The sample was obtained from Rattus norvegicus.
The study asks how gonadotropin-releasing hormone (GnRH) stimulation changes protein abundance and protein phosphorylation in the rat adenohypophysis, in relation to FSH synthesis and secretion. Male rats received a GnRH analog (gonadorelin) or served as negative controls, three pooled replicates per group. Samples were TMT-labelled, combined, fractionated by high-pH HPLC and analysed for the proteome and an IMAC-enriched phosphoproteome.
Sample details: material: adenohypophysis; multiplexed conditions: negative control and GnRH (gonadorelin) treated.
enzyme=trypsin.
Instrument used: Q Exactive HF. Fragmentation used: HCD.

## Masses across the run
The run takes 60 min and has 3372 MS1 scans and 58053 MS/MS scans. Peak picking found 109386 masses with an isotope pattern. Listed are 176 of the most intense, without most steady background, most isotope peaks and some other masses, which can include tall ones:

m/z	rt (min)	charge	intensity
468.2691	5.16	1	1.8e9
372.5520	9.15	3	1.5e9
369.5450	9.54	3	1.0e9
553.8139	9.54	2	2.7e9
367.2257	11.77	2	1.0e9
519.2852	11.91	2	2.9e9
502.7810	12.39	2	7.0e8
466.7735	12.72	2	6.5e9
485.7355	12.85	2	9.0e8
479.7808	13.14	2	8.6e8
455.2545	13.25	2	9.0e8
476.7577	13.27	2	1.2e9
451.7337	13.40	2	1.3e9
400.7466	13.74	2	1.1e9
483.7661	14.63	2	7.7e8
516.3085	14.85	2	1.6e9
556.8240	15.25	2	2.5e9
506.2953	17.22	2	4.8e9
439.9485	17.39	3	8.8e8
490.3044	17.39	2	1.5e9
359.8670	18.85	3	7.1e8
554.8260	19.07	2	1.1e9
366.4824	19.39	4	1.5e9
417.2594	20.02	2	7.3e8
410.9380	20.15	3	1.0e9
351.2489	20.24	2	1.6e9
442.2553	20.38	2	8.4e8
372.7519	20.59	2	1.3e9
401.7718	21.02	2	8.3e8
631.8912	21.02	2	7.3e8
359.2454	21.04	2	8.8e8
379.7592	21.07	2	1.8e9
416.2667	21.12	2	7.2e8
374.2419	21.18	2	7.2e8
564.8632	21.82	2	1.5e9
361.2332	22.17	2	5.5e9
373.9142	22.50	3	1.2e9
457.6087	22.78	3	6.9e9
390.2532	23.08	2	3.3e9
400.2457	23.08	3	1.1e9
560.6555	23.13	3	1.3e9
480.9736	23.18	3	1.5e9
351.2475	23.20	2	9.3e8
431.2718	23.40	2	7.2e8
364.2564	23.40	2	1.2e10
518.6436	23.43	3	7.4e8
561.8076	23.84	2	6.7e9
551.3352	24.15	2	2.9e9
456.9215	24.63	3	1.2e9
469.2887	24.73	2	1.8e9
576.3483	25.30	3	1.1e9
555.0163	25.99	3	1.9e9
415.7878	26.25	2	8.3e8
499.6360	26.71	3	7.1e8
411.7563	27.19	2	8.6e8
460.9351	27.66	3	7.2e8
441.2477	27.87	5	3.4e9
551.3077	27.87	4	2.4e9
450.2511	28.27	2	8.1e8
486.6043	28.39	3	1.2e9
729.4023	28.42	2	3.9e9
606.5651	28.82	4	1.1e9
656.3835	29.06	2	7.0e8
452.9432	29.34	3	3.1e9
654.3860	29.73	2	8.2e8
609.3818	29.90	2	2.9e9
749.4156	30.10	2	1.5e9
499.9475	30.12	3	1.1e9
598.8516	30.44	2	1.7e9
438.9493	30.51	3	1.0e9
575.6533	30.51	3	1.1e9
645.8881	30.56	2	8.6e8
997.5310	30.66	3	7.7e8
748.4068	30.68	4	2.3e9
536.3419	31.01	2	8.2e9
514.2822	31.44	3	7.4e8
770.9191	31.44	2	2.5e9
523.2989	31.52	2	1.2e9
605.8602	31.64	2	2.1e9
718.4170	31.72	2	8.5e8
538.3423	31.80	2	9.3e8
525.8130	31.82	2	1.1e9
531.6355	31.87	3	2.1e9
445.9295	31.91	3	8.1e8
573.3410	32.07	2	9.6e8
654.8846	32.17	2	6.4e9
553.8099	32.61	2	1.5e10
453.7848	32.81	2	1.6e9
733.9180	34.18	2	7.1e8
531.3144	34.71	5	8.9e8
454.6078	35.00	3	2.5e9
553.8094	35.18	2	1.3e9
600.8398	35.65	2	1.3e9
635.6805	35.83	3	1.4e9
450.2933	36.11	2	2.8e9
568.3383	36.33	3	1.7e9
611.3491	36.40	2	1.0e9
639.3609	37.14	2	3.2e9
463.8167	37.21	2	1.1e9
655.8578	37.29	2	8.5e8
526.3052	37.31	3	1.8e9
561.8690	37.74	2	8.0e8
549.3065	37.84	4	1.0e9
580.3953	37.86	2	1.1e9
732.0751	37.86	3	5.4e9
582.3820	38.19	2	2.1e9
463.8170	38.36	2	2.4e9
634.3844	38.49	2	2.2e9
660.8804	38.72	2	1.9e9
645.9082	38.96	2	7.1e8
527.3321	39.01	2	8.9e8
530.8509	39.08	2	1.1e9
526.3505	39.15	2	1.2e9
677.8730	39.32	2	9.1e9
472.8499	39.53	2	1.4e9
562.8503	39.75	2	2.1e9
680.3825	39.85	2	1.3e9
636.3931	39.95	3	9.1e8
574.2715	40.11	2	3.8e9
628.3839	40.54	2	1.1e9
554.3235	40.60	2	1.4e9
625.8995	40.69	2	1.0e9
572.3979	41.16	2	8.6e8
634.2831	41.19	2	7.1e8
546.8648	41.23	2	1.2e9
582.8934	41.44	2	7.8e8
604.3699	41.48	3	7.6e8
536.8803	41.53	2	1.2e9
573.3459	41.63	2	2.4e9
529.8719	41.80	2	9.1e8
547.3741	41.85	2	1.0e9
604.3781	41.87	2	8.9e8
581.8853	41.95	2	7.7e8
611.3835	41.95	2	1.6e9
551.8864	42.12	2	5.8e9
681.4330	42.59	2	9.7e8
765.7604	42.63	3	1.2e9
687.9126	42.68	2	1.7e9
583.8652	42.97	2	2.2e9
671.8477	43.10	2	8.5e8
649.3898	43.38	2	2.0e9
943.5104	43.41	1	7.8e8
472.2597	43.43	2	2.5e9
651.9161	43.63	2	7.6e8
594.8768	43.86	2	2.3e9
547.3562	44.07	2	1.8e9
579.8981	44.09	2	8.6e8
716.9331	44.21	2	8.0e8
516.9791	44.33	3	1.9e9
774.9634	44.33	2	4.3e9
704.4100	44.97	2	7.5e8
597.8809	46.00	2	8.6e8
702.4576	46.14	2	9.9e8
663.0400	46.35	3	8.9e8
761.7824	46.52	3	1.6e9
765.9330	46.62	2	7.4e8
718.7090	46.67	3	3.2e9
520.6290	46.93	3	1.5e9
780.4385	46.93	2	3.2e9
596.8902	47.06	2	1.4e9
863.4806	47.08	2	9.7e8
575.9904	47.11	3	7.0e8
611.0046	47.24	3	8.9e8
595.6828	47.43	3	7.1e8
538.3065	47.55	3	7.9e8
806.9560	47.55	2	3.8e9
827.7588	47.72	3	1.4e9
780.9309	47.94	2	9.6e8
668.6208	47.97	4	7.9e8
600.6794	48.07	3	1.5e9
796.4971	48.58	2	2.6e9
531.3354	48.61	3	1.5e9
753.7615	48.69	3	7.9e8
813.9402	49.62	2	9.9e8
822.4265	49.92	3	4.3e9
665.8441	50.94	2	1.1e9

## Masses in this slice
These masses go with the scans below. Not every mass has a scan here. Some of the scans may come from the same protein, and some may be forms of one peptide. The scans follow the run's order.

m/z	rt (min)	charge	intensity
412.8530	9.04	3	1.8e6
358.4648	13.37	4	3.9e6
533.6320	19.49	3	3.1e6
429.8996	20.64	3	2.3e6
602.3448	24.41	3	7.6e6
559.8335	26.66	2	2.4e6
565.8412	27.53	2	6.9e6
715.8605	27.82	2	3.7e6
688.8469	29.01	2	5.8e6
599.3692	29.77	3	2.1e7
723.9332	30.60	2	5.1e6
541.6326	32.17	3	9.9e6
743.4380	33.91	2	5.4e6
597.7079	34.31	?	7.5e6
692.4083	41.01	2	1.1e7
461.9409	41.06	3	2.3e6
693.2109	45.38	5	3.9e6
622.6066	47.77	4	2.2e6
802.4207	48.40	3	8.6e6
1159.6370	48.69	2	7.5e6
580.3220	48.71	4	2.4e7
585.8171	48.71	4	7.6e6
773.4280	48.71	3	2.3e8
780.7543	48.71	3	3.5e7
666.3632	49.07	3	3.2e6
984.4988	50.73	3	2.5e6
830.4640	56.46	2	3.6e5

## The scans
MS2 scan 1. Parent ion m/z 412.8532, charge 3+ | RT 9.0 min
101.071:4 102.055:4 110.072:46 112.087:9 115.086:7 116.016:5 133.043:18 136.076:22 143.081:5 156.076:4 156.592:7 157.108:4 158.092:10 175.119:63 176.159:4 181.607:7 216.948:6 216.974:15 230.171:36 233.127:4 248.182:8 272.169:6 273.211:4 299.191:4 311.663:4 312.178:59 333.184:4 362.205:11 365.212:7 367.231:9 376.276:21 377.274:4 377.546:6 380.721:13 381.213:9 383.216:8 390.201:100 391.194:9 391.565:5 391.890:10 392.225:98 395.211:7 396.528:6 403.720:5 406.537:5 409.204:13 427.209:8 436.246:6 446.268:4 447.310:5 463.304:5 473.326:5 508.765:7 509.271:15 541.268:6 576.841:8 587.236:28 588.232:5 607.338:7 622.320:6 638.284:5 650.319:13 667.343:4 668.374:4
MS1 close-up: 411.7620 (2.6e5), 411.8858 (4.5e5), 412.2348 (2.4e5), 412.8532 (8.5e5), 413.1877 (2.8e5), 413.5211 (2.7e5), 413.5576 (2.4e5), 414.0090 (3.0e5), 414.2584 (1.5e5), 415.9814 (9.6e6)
Sequences that fit:
1. [TMT6plex]-C[Carbamidomethyl]PYC[Carbamidomethyl]DHR [99%]
From: Zinc finger protein 516 (Zfp516, A0ABK0LHI7)
Interpreted peaks: 175.119 -> y1, 312.178 -> y2, 156.592 -> y2^2, 427.209 -> y3, 587.236 -> y4, 390.201 -> b1, 650.319 -> b3, 157.108 -> y1-18, 158.092 -> y1-17, 362.205 -> a1, 622.320 -> a3, 110.072 -> immonium H, 112.087 -> immonium R-17, 133.043 -> immonium C(cam), 136.076 -> immonium Y, 230.171 -> whole tag

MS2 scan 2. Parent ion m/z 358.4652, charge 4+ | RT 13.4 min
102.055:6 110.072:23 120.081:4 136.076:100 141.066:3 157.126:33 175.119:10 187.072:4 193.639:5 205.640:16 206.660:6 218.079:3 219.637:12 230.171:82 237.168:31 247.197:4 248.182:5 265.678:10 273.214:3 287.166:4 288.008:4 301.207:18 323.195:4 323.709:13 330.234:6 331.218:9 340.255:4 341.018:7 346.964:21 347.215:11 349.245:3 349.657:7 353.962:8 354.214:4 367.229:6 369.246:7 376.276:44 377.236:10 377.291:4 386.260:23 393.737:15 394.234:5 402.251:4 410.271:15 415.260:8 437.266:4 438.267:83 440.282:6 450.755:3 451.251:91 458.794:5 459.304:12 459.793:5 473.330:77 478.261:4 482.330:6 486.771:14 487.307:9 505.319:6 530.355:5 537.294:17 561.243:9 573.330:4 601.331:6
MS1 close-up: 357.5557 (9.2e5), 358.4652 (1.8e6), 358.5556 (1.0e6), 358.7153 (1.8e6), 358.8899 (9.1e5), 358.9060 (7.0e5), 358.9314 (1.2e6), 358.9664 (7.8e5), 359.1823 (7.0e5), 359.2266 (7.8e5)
Sequences that fit:
1. [TMT6plex]-GLSLDEGPGK[TMT6plex] [30%]
2. another sequence or form [70%]
From: Androgen receptor (Ar, P15207), if the peptide is right
Interpreted peaks: 376.276 -> y1, 530.355 -> y3, 265.678 -> y3^2, 487.307 -> b3, 459.304 -> a3, 353.962 -> precursor-18^4, 102.055 -> immonium E, 230.171 -> whole tag, 354.214 -> precursor-18^4 isotope

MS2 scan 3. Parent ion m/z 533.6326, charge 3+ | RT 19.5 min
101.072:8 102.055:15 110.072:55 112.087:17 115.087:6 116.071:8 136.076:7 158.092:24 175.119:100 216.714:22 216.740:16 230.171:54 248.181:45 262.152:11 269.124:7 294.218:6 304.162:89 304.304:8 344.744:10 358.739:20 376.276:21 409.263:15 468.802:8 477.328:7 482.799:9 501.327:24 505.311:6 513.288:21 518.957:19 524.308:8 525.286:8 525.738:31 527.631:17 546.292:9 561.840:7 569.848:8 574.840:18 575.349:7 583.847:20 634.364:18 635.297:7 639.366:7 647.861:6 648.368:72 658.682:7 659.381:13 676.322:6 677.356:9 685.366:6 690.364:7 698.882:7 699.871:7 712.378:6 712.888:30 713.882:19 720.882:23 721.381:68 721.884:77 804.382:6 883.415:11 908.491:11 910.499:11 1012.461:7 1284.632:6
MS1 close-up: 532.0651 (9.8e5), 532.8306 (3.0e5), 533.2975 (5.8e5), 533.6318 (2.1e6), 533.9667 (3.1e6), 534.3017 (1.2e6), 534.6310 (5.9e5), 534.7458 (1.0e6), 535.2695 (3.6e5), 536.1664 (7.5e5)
Sequences that fit:
1. [TMT6plex]-K[TMT6plex]ETFTTEER [99%]
From: 2-oxoadipate dehydrogenase complex component E1 (Dhtkd1, Q4KLP0)
Interpreted peaks: 175.119 -> y1, 304.162 -> y2, 635.297 -> y5, 883.415 -> y7, 1012.461 -> y8, 294.218 -> b1^2, 358.739 -> b2^2, 409.263 -> b3^2, 482.799 -> b4^2, 583.847 -> b6^2, 648.368 -> b7^2, 712.888 -> b8^2, 158.092 -> y1-17, 574.840 -> b6-18^2, 639.366 -> b7-18^2, 527.631 -> precursor-18^3, 102.055 -> immonium E, 112.087 -> immonium R-17, 230.171 -> whole tag

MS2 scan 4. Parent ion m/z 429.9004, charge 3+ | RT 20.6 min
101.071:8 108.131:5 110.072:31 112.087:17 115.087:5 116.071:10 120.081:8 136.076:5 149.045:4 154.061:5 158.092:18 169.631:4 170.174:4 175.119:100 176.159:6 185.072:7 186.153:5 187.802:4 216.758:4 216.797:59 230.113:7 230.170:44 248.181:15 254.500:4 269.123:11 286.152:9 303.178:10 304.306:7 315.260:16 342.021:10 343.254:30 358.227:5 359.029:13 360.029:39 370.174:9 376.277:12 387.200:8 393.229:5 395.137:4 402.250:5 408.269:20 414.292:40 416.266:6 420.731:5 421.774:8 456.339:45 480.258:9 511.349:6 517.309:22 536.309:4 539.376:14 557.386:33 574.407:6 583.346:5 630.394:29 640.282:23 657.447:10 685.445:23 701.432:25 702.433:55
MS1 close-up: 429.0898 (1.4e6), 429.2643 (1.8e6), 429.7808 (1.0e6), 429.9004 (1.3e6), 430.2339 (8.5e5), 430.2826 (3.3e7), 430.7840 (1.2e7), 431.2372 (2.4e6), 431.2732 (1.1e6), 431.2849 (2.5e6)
Sequences that fit:
1. [TMT6plex]-LAPHC[Carbamidomethyl]SFAR [99%]
From: Transmembrane protein 161A (Tmem161a, B1WC35)
Interpreted peaks: 175.119 -> y1, 393.229 -> y3, 480.258 -> y4, 640.282 -> y5, 343.254 -> b1, 414.292 -> b2, 511.349 -> b3, 158.092 -> y1-17, 630.394 -> b4-18, 315.260 -> a1, 395.137 -> int(C[Carbamidomethyl]SF), 110.072 -> immonium H, 112.087 -> immonium R-17, 120.081 -> immonium F, 230.170 -> whole tag

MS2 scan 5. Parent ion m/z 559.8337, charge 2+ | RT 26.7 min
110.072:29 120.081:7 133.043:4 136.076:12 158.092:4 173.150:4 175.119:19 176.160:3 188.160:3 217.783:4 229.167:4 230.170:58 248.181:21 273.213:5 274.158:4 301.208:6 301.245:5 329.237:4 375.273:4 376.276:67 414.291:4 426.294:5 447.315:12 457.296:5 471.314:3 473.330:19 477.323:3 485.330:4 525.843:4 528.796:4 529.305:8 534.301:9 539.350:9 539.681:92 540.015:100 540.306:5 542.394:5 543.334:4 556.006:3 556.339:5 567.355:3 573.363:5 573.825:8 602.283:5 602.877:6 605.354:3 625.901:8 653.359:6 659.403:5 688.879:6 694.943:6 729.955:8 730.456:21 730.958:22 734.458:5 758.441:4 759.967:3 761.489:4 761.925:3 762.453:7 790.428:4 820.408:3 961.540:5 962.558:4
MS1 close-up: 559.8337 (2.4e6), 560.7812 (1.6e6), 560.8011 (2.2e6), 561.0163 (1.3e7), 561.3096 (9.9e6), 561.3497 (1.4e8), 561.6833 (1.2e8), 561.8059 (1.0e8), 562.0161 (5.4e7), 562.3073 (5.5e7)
Sequences that fit:
1. [TMT6plex]-VMAGAVVSR [60%]
2. another sequence or form [40%]
From: Ofd1 centriole and centriolar satellite protein (Ofd1, A0A8I6AA62), if the peptide is right
Interpreted peaks: 175.119 -> y1, 790.428 -> y8, 329.237 -> b1, 758.441 -> b6, 158.092 -> y1-17, 301.245 -> a1, 230.170 -> whole tag

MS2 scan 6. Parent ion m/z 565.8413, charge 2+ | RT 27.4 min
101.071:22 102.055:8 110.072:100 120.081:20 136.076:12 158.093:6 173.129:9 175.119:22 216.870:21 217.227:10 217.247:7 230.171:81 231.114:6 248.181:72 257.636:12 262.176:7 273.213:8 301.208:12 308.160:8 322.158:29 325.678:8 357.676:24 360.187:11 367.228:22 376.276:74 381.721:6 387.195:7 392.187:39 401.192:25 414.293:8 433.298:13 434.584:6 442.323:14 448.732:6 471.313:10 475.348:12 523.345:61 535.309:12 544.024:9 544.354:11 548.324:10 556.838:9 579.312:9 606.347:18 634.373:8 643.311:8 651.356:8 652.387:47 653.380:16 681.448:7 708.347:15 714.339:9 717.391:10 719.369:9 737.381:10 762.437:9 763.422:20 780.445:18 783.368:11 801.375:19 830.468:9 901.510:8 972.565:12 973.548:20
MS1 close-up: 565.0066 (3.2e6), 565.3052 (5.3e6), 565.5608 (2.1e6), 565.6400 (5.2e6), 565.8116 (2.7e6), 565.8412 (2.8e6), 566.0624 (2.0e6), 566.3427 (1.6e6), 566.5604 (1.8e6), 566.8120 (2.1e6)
Sequences that fit:
1. [TMT6plex]-AIGPLTSSR [90%]
From: Cullin-7 (Cul7, D3ZEF4)
Interpreted peaks: 175.119 -> y1, 717.391 -> y7, 830.468 -> y8, 301.208 -> b1, 414.293 -> b2, 471.313 -> b3, 681.448 -> b5, 158.093 -> y1-17, 273.213 -> a1, 556.838 -> precursor-18^2, 230.171 -> whole tag
Apparently also in the isolation window: [TMT6plex]-HM[Oxidation]EASLQEFK[TMT6plex] [z=3] - 376.276 -> y1, 523.345 -> y2, 643.311 -> b3, 652.387 -> y3, 780.445 -> y4, 801.375 -> b5

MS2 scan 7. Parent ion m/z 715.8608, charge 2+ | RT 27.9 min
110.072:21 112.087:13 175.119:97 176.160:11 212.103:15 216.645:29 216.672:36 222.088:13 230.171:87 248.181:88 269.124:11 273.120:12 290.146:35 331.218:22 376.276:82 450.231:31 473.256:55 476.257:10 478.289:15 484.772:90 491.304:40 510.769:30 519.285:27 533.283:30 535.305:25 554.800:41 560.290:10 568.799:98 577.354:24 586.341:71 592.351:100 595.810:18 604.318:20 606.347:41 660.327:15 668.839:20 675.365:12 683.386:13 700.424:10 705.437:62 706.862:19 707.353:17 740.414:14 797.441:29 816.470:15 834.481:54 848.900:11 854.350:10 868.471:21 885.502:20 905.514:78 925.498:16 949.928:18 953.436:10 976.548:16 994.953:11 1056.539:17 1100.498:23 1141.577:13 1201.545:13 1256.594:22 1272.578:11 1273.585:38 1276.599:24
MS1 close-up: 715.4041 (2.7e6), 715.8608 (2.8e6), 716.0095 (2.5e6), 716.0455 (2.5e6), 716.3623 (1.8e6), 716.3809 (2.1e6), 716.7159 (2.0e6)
Sequences that fit:
1. [TMT6plex]-TFVYNASEDR [99%]
From: Deubiquitinating protein VCPIP1 (Vcpip1, Q8CF97)
Interpreted peaks: 175.119 -> y1, 290.146 -> y2, 854.350 -> y7, 953.436 -> y8, 1100.498 -> y9, 331.218 -> b1, 478.289 -> b2, 577.354 -> b3, 740.414 -> b4, 925.498 -> b6, 1141.577 -> b8, 1256.594 -> b9, 273.120 -> y2-17, 706.862 -> precursor-18^2, 707.353 -> precursor-17^2, 112.087 -> immonium R-17, 230.171 -> whole tag

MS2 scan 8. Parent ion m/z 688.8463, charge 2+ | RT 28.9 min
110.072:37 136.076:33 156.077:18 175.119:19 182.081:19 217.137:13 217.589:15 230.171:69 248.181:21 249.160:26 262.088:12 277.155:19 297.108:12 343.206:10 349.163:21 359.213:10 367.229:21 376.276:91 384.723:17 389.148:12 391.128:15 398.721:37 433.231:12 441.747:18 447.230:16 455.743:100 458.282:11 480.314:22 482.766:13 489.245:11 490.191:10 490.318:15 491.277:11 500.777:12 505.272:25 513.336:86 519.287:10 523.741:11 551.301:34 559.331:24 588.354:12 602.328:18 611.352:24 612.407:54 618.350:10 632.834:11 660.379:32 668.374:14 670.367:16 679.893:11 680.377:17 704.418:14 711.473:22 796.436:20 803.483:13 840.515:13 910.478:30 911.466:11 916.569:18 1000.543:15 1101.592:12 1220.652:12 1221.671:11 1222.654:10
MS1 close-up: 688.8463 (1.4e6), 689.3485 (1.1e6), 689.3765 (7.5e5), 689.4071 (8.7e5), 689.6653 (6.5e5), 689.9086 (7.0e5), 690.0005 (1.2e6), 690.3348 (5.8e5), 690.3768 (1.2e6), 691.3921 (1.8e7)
Sequences that fit:
1. [TMT6plex]-HIMGQNVADY [99%]
From: Large ribosomal subunit protein uL18 (Rpl5, P09895)
Interpreted peaks: 182.081 -> y1, 297.108 -> y2, 367.229 -> b1, 480.314 -> b2, 611.352 -> b3, 668.374 -> b4, 796.436 -> b5, 398.721 -> b5^2, 910.478 -> b6, 455.743 -> b6^2, 505.272 -> b7^2, 447.230 -> b6-17^2, 110.072 -> immonium H, 136.076 -> immonium Y, 230.171 -> whole tag

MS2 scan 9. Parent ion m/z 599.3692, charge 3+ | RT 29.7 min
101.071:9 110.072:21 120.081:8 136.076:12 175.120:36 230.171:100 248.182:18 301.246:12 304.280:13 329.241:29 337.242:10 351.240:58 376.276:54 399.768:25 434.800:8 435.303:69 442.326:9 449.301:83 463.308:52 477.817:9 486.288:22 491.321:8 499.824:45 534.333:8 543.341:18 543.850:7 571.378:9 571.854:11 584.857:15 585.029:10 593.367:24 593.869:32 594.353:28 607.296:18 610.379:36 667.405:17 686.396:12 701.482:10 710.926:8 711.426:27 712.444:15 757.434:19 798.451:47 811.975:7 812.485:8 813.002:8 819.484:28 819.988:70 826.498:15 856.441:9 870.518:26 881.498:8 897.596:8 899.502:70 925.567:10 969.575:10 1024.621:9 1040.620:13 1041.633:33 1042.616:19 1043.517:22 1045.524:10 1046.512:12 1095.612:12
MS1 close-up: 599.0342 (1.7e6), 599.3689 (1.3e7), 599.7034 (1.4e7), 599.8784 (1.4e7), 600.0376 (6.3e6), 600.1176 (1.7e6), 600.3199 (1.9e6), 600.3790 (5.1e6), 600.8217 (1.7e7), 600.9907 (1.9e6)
Sequences that fit:
1. [TMT6plex]-K[TMT6plex]NPVTSTFSK[TMT6plex] [99%]
From: 5'-AMP-activated protein kinase catalytic subunit alpha-1 (Prkaa1, P54645)
Interpreted peaks: 376.276 -> y1, 463.308 -> y2, 610.379 -> y3, 711.426 -> y4, 798.451 -> y5, 899.502 -> y6, 1095.612 -> y8, 701.482 -> b2, 351.240 -> b2^2, 399.768 -> b3^2, 897.596 -> b4, 449.301 -> b4^2, 499.824 -> b5^2, 543.341 -> b6^2, 593.869 -> b7^2, 667.405 -> b8^2, 710.926 -> b9^2, 881.498 -> y6-18, 534.333 -> b6-18^2, 584.857 -> b7-18^2, 593.367 -> precursor-18^3, 120.081 -> immonium F, 230.171 -> whole tag

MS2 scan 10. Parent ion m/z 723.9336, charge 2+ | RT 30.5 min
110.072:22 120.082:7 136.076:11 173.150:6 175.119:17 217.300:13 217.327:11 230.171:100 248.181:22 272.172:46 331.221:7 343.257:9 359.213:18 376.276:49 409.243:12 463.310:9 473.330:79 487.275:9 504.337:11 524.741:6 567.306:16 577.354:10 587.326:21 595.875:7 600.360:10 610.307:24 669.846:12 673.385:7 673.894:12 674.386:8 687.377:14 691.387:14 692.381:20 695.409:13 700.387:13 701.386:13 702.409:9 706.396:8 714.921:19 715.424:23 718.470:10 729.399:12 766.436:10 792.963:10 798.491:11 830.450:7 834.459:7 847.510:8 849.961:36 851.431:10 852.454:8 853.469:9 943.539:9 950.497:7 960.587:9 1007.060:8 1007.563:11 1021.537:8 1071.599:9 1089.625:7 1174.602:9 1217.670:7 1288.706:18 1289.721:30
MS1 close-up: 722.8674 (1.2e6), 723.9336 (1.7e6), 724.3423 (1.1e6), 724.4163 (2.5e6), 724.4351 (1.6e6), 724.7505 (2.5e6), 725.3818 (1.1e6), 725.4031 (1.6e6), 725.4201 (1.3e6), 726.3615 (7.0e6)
Sequences that fit:
1. [TMT6plex]-EQLETLQK[TMT6plex] [99%]
From: Condensin-2 complex subunit H2 (Ncaph2, Q4V8I2)
Interpreted peaks: 376.276 -> y1, 504.337 -> y2, 718.470 -> y4, 847.510 -> y5, 960.587 -> y6, 359.213 -> b1, 487.275 -> b2, 600.360 -> b3, 729.399 -> b4, 830.450 -> b5, 943.539 -> b6, 1071.599 -> b7, 331.221 -> a1, 714.921 -> precursor-18^2, 715.424 -> precursor-17^2, 230.171 -> whole tag

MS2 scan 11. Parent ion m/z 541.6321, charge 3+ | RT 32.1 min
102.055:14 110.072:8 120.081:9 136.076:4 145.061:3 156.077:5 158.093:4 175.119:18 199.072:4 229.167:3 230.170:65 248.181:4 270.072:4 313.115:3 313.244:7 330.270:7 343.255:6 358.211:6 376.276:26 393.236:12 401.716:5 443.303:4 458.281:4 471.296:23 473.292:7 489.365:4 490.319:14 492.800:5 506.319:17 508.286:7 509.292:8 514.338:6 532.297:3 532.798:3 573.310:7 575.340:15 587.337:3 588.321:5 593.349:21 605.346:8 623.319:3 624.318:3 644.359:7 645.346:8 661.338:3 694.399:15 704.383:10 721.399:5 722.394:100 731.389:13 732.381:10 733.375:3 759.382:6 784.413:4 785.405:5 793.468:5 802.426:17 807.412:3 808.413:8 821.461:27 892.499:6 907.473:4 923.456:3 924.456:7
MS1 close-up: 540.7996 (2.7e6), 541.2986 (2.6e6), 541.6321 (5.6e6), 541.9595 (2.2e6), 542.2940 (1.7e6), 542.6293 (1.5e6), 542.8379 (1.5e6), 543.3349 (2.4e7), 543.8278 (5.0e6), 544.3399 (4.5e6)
Sequences that fit: unidentified

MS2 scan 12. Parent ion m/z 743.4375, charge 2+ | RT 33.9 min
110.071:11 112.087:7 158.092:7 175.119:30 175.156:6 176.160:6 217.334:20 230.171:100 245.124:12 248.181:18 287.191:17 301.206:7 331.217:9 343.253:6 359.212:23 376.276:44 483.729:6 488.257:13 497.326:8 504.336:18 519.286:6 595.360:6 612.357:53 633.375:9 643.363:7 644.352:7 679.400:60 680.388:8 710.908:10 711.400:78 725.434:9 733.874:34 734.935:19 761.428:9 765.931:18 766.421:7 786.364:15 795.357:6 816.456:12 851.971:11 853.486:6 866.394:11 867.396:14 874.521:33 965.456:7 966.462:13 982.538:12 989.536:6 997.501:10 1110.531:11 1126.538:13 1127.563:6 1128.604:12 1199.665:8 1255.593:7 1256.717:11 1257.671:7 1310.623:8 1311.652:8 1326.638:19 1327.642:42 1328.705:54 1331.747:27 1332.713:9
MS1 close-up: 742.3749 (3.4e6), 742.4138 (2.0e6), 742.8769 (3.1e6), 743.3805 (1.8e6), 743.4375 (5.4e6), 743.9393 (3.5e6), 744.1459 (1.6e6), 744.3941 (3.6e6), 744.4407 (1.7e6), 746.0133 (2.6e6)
Sequences that fit:
1. [TMT6plex]-GPLDLQEQK[TMT6plex] [99%]
From: Cullin-7 (Cul7, D3ZEF4)
Interpreted peaks: 376.276 -> y1, 504.336 -> y2, 633.375 -> y3, 761.428 -> y4, 874.521 -> y5, 989.536 -> y6, 1199.665 -> y8, 287.191 -> b1, 497.326 -> b3, 612.357 -> b4, 725.434 -> b5, 853.486 -> b6, 982.538 -> b7, 734.935 -> precursor-17^2, 230.171 -> whole tag
Apparently also in the isolation window: [TMT6plex]-EEC[Carbamidomethyl]FAVGSLSR [z=2] - 175.119 -> y1, 488.257 -> b2, 519.286 -> y5, 795.357 -> b4, 866.394 -> b5, 965.456 -> b6

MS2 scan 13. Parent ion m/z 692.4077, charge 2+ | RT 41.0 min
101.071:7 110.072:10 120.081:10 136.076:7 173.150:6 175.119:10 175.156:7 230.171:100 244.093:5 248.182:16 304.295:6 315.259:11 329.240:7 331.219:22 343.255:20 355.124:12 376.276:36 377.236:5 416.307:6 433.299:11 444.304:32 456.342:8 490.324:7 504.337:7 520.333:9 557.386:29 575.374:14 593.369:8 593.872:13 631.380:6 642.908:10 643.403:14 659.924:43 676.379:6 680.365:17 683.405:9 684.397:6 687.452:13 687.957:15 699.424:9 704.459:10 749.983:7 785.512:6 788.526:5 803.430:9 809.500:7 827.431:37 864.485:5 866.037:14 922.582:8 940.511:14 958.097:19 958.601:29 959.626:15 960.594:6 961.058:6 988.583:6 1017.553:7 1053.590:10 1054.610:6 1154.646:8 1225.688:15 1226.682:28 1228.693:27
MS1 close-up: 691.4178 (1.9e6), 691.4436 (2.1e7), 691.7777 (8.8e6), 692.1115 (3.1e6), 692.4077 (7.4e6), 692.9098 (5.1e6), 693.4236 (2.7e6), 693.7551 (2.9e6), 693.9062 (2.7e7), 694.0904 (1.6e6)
Sequences that fit:
1. [TMT6plex]-TLIFC[Carbamidomethyl]SGK[TMT6plex] [99%]
From: 2-oxoadipate dehydrogenase complex component E1 (Dhtkd1, Q4KLP0)
Interpreted peaks: 376.276 -> y1, 433.299 -> y2, 520.333 -> y3, 680.365 -> y4, 827.431 -> y5, 940.511 -> y6, 1053.590 -> y7, 331.219 -> b1, 444.304 -> b2, 557.386 -> b3, 704.459 -> b4, 864.485 -> b5, 416.307 -> a2, 683.405 -> precursor-18^2, 120.081 -> immonium F, 230.171 -> whole tag

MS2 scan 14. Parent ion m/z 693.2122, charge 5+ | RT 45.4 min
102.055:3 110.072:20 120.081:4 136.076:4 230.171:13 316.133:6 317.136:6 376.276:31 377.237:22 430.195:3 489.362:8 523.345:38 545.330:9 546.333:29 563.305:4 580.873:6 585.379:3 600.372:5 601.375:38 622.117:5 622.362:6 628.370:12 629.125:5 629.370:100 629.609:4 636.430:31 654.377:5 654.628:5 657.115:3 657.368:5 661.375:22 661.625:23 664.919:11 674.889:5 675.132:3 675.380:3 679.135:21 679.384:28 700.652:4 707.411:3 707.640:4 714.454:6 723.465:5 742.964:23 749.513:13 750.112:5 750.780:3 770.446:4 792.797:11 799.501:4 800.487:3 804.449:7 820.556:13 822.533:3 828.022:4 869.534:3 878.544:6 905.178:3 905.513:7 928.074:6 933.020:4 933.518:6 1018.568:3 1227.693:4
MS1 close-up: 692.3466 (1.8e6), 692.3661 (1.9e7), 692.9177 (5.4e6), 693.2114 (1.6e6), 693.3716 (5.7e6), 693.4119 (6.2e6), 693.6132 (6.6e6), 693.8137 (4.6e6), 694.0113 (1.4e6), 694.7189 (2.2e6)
Sequences that fit:
1. [TMT6plex]-LVSRPPLPAPAVGIGTVHQQQHEAILFK[TMT6plex] [99%]
From: 2-oxoadipate dehydrogenase complex component E1 (Dhtkd1, Q4KLP0)
Interpreted peaks: 376.276 -> y1, 523.345 -> y2, 636.430 -> y3, 749.513 -> y4, 820.556 -> y5, 804.449 -> y11^2, 933.020 -> y14^2, 580.873 -> b9^2, 664.919 -> b11^2, 714.454 -> b12^2, 742.964 -> b13^2, 799.501 -> b14^2, 828.022 -> b15^2, 878.544 -> b16^2, 928.074 -> b17^2, 750.112 -> b20^3, 792.797 -> b21^3, 905.178 -> b24^3, 869.534 -> b16-18^2, 102.055 -> immonium E, 110.072 -> immonium H, 120.081 -> immonium F, 230.171 -> whole tag, 905.513 -> b24^3 isotope, 933.518 -> y14^2 isotope

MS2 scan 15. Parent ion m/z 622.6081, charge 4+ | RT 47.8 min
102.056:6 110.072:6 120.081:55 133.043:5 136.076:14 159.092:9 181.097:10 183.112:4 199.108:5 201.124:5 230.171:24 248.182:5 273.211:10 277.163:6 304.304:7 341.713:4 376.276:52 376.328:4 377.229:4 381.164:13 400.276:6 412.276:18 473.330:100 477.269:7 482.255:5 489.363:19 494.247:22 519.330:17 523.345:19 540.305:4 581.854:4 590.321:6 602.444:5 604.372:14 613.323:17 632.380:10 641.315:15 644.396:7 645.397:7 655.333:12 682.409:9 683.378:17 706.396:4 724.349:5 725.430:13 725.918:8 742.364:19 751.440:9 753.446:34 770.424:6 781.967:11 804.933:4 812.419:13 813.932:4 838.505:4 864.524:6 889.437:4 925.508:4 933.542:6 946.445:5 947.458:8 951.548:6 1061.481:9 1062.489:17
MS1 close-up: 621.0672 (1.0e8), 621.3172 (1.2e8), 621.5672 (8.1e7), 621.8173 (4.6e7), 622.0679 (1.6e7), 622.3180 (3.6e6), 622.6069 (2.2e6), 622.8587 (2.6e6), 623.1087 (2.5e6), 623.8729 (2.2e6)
Sequences that fit:
1. [TMT6plex]-HDVVK[TMT6plex]PEWLLEC[Carbamidomethyl]FK[TMT6plex] [99%]
From: DNA ligase (Lig4, A6IWS2)
Interpreted peaks: 376.276 -> y1, 523.345 -> y2, 683.378 -> y3, 812.419 -> y4, 925.508 -> y5, 482.255 -> b2, 519.330 -> b5^2, 632.380 -> b7^2, 725.430 -> b8^2, 781.967 -> b9^2, 838.505 -> b10^2, 102.056 -> immonium E, 110.072 -> immonium H, 120.081 -> immonium F, 133.043 -> immonium C(cam), 159.092 -> immonium W, 230.171 -> whole tag
Apparently also in the isolation window: [TMT6plex]-YFDSFGDLSSASAIM[Oxidation]GNPK[TMT6plex] [z=4] - 473.330 -> y2, 540.305 -> b2, 644.396 -> y4, 655.333 -> b3, 742.364 -> b4, 889.437 -> b5, 1061.481 -> b7

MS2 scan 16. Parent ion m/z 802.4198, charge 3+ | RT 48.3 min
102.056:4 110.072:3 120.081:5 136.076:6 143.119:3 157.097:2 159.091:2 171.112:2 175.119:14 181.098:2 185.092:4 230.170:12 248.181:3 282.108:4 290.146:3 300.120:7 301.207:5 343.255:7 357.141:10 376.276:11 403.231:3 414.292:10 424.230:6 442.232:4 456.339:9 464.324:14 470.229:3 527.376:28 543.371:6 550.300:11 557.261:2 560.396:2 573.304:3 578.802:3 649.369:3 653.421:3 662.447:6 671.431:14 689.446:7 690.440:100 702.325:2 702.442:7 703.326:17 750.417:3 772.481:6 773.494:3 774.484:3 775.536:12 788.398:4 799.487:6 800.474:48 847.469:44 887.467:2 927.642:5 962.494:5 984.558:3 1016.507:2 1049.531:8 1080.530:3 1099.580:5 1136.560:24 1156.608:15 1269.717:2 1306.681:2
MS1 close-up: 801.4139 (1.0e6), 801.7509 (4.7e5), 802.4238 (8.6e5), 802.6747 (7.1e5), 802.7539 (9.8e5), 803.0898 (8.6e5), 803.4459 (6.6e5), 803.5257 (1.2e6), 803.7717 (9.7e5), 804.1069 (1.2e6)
Sequences that fit:
1. [TMT6plex]-LLSQEPSN[Deamidated]GISSDPTVFLDR [99%]
From: Transportin 3 (Tnpo3, D4AAM0)
Interpreted peaks: 175.119 -> y1, 290.146 -> y2, 403.231 -> y3, 550.300 -> y4, 649.369 -> y5, 750.417 -> y6, 847.469 -> y7, 962.494 -> y8, 1049.531 -> y9, 1136.560 -> y10, 343.255 -> b1, 456.339 -> b2, 543.371 -> b3, 671.431 -> b4, 800.474 -> b5, 984.558 -> b7, 1099.580 -> b8, 1156.608 -> b9, 653.421 -> b4-18, 772.481 -> a5, 143.119 -> int(GI-28), 157.097 -> int(PS-28), 171.112 -> int(GI), 185.092 -> int(PS), 282.108 -> int(PSN[Deamidated]-18), 300.120 -> int(PSN[Deamidated]), 357.141 -> int(PSN[Deamidated]G), 470.229 -> int(PSN[Deamidated]GI), 557.261 -> int(PSN[Deamidated]GIS), 102.056 -> immonium E, 120.081 -> immonium F, 230.170 -> whole tag

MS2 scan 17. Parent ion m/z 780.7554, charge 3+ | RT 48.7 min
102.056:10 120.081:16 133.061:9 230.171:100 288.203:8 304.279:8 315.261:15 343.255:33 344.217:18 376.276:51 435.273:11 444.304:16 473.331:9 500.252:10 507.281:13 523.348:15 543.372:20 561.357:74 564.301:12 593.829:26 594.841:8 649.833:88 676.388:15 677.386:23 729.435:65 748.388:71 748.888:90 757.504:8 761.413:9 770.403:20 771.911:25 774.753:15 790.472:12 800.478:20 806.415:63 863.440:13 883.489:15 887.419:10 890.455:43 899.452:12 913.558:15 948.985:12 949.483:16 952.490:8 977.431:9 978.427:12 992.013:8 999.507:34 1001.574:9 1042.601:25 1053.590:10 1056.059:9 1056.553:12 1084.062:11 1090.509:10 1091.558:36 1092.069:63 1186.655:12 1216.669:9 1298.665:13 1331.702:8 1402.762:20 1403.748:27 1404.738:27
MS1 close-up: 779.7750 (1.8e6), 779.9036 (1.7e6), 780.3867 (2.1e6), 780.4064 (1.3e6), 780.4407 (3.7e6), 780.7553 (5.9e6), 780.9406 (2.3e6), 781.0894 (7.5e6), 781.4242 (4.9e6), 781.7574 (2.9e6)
Sequences that fit:
1. [TMT6plex]-LTVADALEPVQFEDGQK[TMT6plex], carrying a sodium ion in place of a proton (+21.982 Da) at an undetermined site [90%]
From: cAMP-dependent protein kinase type I-alpha regulatory subunit (Prkar1a, P09456)
Interpreted peaks: 376.276 -> y1, 561.357 -> y3, 676.388 -> y4, 1298.665 -> y9, 649.833 -> y9^2, 806.415 -> y12^2, 899.452 -> y14^2, 948.985 -> y15^2, 999.507 -> y16^2, 343.255 -> b1, 444.304 -> b2, 543.372 -> b3, 729.435 -> b5, 800.478 -> b6, 913.558 -> b7, 1042.601 -> b8, 315.261 -> a1, 774.753 -> precursor-18^3, 102.056 -> immonium E, 120.081 -> immonium F, 230.171 -> whole tag, 949.483 -> y15^2 isotope

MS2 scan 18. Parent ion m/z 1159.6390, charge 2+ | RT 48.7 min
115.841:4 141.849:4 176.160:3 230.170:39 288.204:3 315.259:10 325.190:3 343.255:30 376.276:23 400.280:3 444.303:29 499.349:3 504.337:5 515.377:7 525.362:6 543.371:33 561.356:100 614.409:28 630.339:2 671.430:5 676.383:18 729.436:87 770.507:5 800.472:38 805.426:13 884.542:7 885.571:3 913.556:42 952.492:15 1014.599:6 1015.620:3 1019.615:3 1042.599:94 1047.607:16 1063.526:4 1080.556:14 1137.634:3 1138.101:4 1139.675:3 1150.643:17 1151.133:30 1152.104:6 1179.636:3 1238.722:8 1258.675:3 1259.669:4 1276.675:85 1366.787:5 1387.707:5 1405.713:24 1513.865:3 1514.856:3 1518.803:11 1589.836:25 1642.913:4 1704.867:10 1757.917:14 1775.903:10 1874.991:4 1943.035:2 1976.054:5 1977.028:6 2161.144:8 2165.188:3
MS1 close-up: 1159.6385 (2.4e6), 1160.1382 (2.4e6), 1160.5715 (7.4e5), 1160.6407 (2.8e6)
Relative to scan 17, the neutral mass is about 21.98 Da lighter. Shared peaks include that scan's b3, b5, b6, b7, b8, y1, y3 and y4. Shifted by that mass: scan 17's y9 to 1276.675.
Sequences that fit:
1. [TMT6plex]-LTVADALEPVQFEDGQK[TMT6plex] [99%]
From: cAMP-dependent protein kinase type I-alpha regulatory subunit (Prkar1a, P09456)
Interpreted peaks: 376.276 -> y1, 504.337 -> y2, 561.356 -> y3, 676.383 -> y4, 805.426 -> y5, 952.492 -> y6, 1080.556 -> y7, 1276.675 -> y9, 1405.713 -> y10, 1518.803 -> y11, 1589.836 -> y12, 1704.867 -> y13, 1775.903 -> y14, 343.255 -> b1, 444.303 -> b2, 543.371 -> b3, 614.409 -> b4, 729.436 -> b5, 800.472 -> b6, 913.556 -> b7, 1042.599 -> b8, 1238.722 -> b10, 1366.787 -> b11, 1757.917 -> b14, 1063.526 -> y7-17, 1258.675 -> y9-18, 1387.707 -> y10-18, 525.362 -> b3-18, 315.259 -> a1, 515.377 -> a3, 1014.599 -> a8, 1151.133 -> precursor-17^2, 325.190 -> int(PVQ), 230.170 -> whole tag, 1259.669 -> y9-18 isotope

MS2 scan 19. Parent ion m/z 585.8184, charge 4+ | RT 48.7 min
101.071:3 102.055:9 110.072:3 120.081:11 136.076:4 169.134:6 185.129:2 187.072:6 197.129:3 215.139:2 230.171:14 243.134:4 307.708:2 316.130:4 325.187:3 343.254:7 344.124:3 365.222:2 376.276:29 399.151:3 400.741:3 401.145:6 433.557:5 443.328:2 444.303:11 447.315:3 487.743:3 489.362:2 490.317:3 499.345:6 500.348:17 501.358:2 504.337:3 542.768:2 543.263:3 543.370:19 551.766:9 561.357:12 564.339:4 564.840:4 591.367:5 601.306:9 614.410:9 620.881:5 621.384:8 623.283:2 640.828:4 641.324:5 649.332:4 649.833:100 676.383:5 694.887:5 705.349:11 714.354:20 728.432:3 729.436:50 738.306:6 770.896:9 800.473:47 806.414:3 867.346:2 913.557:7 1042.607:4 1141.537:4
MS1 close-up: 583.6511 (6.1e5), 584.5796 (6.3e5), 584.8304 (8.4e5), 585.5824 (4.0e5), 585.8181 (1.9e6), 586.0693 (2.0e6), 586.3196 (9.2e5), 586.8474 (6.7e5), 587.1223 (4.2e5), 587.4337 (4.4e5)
Sequences that fit: unidentified

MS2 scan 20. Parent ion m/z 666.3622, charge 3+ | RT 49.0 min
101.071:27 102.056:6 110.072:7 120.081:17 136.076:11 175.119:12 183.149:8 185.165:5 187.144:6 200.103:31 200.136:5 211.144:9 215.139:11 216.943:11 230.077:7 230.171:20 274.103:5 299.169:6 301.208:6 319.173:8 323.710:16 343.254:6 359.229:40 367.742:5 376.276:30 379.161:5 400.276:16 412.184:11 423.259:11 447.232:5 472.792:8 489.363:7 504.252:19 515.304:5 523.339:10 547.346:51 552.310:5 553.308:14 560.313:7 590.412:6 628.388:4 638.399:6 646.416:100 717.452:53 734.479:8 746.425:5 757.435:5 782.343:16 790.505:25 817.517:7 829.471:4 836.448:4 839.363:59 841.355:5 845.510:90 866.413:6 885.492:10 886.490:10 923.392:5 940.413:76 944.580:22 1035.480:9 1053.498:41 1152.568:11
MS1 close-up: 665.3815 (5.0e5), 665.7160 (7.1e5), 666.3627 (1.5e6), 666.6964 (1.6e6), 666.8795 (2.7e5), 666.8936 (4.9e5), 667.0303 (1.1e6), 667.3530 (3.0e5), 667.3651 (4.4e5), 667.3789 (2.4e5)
Sequences that fit:
1. [TMT6plex]-AVFVAQVLTGDYGQGSR [99%]
From: Poly [ADP-ribose] polymerase (Parp10, A0A8I6AH37)
Interpreted peaks: 175.119 -> y1, 319.173 -> y3, 447.232 -> y4, 504.252 -> y5, 782.343 -> y7, 839.363 -> y8, 940.413 -> y9, 1053.498 -> y10, 1152.568 -> y11, 301.208 -> b1, 400.276 -> b2, 547.346 -> b3, 646.416 -> b4, 717.452 -> b5, 845.510 -> b6, 944.580 -> b7, 923.392 -> y9-17, 1035.480 -> y10-18, 817.517 -> a6, 187.144 -> int(LT-28), 200.103 -> int(AQ), 215.139 -> int(LT), 274.103 -> int(TGD), 299.169 -> int(VAQ), 101.071 -> immonium Q, 120.081 -> immonium F, 136.076 -> immonium Y, 230.171 -> whole tag

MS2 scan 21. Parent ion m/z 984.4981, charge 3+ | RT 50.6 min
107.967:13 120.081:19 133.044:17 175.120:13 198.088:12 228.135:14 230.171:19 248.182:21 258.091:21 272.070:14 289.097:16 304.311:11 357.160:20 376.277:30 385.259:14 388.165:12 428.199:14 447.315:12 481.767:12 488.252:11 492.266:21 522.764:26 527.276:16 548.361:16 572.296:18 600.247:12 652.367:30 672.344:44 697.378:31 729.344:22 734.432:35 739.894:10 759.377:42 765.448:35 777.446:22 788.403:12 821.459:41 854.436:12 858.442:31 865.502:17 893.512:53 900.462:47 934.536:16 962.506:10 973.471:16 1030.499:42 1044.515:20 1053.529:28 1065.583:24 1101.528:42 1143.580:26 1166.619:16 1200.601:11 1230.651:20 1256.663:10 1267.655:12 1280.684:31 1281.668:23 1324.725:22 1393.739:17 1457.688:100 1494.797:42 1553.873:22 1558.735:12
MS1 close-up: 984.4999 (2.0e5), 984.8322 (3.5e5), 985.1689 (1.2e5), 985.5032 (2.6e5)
Sequences that fit:
1. [TMT6plex]-QFFLQC[Carbamidomethyl]LNLTPC[Carbamidomethyl]VAGDVSPSGQAGR [99%]
From: Zinc finger protein 516 (Zfp516, A0ABK0LHI7)
Interpreted peaks: 175.120 -> y1, 488.252 -> y5, 672.344 -> y7, 759.377 -> y8, 858.442 -> y9, 973.471 -> y10, 1030.499 -> y11, 1101.528 -> y12, 1200.601 -> y13, 1457.688 -> y15, 729.344 -> y15^2, 1558.735 -> y16, 652.367 -> b3, 765.448 -> b4, 893.512 -> b5, 1053.529 -> b6, 1166.619 -> b7, 1280.684 -> b8, 1393.739 -> b9, 1494.797 -> b10, 228.135 -> int(LN), 258.091 -> int(PC[Carbamidomethyl]), 289.097 -> int(QC[Carbamidomethyl]), 357.160 -> int(PC[Carbamidomethyl]V), 388.165 -> int(C[Carbamidomethyl]LN), 428.199 -> int(PC[Carbamidomethyl]VA), 600.247 -> int(PC[Carbamidomethyl]VAGD), 120.081 -> immonium F, 133.044 -> immonium C(cam), 230.171 -> whole tag

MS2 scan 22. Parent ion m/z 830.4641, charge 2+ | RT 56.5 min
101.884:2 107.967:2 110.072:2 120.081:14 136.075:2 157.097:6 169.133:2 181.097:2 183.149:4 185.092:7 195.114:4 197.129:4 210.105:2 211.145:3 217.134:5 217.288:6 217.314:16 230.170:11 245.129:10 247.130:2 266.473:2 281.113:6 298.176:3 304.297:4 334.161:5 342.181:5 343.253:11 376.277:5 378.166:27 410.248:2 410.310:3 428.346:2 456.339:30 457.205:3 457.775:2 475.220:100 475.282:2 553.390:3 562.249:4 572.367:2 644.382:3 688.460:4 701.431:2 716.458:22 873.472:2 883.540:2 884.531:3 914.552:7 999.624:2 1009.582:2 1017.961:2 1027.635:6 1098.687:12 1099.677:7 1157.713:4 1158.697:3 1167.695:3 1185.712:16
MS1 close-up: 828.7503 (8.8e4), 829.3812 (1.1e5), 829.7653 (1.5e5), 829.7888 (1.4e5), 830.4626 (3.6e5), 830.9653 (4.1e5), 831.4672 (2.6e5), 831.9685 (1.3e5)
Sequences that fit:
1. [TMT6plex]-LLPYPTLASPPFD [99%]
From: TCF3 fusion partner homolog (Tfpt, Q9JMG6)
Interpreted peaks: 281.113 -> y2, 378.166 -> y3, 475.220 -> y4, 562.249 -> y5, 343.253 -> b1, 456.339 -> b2, 553.390 -> b3, 716.458 -> b4, 914.552 -> b6, 1027.635 -> b7, 1098.687 -> b8, 1185.712 -> b9, 457.205 -> y4-18, 1167.695 -> b9-18, 428.346 -> a2, 688.460 -> a4, 1157.713 -> a9, 157.097 -> int(SP-28), 183.149 -> int(LP-28), 185.092 -> int(SP), 195.114 -> int(PP), 211.145 -> int(LP), 217.134 -> int(PF-28), 245.129 -> int(PF), 342.181 -> int(PPF), 120.081 -> immonium F, 136.075 -> immonium Y, 230.170 -> whole tag

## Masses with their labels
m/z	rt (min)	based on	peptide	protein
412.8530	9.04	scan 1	[TMT6plex]-C[Carbamidomethyl]PYC[Carbamidomethyl]DHR	Zfp516
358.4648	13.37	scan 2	[TMT6plex]-GLSLDEGPGK[TMT6plex] (only a guess)	Ar, if the peptide is right
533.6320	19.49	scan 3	[TMT6plex]-K[TMT6plex]ETFTTEER	Dhtkd1
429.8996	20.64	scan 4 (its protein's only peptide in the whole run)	[TMT6plex]-LAPHC[Carbamidomethyl]SFAR	Tmem161a (rests on one peptide)
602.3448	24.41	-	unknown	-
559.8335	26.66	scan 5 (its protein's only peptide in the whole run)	[TMT6plex]-VMAGAVVSR (uncertain)	Ofd1, if the peptide is right (rests on one peptide)
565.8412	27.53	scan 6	[TMT6plex]-AIGPLTSSR	Cul7
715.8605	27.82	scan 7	[TMT6plex]-TFVYNASEDR	Vcpip1
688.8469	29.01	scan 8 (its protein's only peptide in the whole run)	[TMT6plex]-HIMGQNVADY	Rpl5 (rests on one peptide)
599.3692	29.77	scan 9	[TMT6plex]-K[TMT6plex]NPVTSTFSK[TMT6plex]	Prkaa1
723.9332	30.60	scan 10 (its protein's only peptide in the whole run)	[TMT6plex]-EQLETLQK[TMT6plex]	Ncaph2 (rests on one peptide)
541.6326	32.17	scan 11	unknown	-
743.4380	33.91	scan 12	[TMT6plex]-GPLDLQEQK[TMT6plex]	Cul7
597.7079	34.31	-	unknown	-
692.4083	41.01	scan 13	[TMT6plex]-TLIFC[Carbamidomethyl]SGK[TMT6plex]	Dhtkd1
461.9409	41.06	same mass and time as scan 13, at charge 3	[TMT6plex]-TLIFC[Carbamidomethyl]SGK[TMT6plex]	Dhtkd1
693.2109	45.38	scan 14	[TMT6plex]-LVSRPPLPAPAVGIGTVHQQQHEAILFK[TMT6plex]	Dhtkd1
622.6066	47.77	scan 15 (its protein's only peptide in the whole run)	[TMT6plex]-HDVVK[TMT6plex]PEWLLEC[Carbamidomethyl]FK[TMT6plex]	Lig4 (rests on one peptide)
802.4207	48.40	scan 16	[TMT6plex]-LLSQEPSN[Deamidated]GISSDPTVFLDR	Tnpo3
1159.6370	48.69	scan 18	[TMT6plex]-LTVADALEPVQFEDGQK[TMT6plex]	Prkar1a
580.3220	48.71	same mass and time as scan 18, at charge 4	[TMT6plex]-LTVADALEPVQFEDGQK[TMT6plex]	Prkar1a
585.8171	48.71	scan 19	unknown	-
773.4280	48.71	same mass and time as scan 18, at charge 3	[TMT6plex]-LTVADALEPVQFEDGQK[TMT6plex]	Prkar1a
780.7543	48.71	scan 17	[TMT6plex]-LTVADALEPVQFEDGQK[TMT6plex] and a sodium ion in place of a proton (+21.982 Da), position not fixed by the fragments	Prkar1a
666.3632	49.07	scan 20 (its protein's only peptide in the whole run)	[TMT6plex]-AVFVAQVLTGDYGQGSR	Parp10 (rests on one peptide)
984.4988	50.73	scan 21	[TMT6plex]-QFFLQC[Carbamidomethyl]LNLTPC[Carbamidomethyl]VAGDVSPSGQAGR	Zfp516
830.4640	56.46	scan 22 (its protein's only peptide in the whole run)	[TMT6plex]-LLPYPTLASPPFD	Tfpt (rests on one peptide)

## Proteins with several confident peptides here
- Scans 1 and 21: 2 peptides of Zinc finger protein 516 (Zfp516, A0ABK0LHI7). These scans cover residues 64-70 and 370-394 of its 1213 residues.
- Scans 3, 13 and 14: 3 peptides of 2-oxoadipate dehydrogenase complex component E1 (Dhtkd1, Q4KLP0). These scans cover residues 155-163, 804-811 and 889-916 of its 920 residues.
- Scans 6 and 12: 2 peptides of Cullin-7 (Cul7, D3ZEF4). These scans cover residues 1495-1512 of its 1692 residues.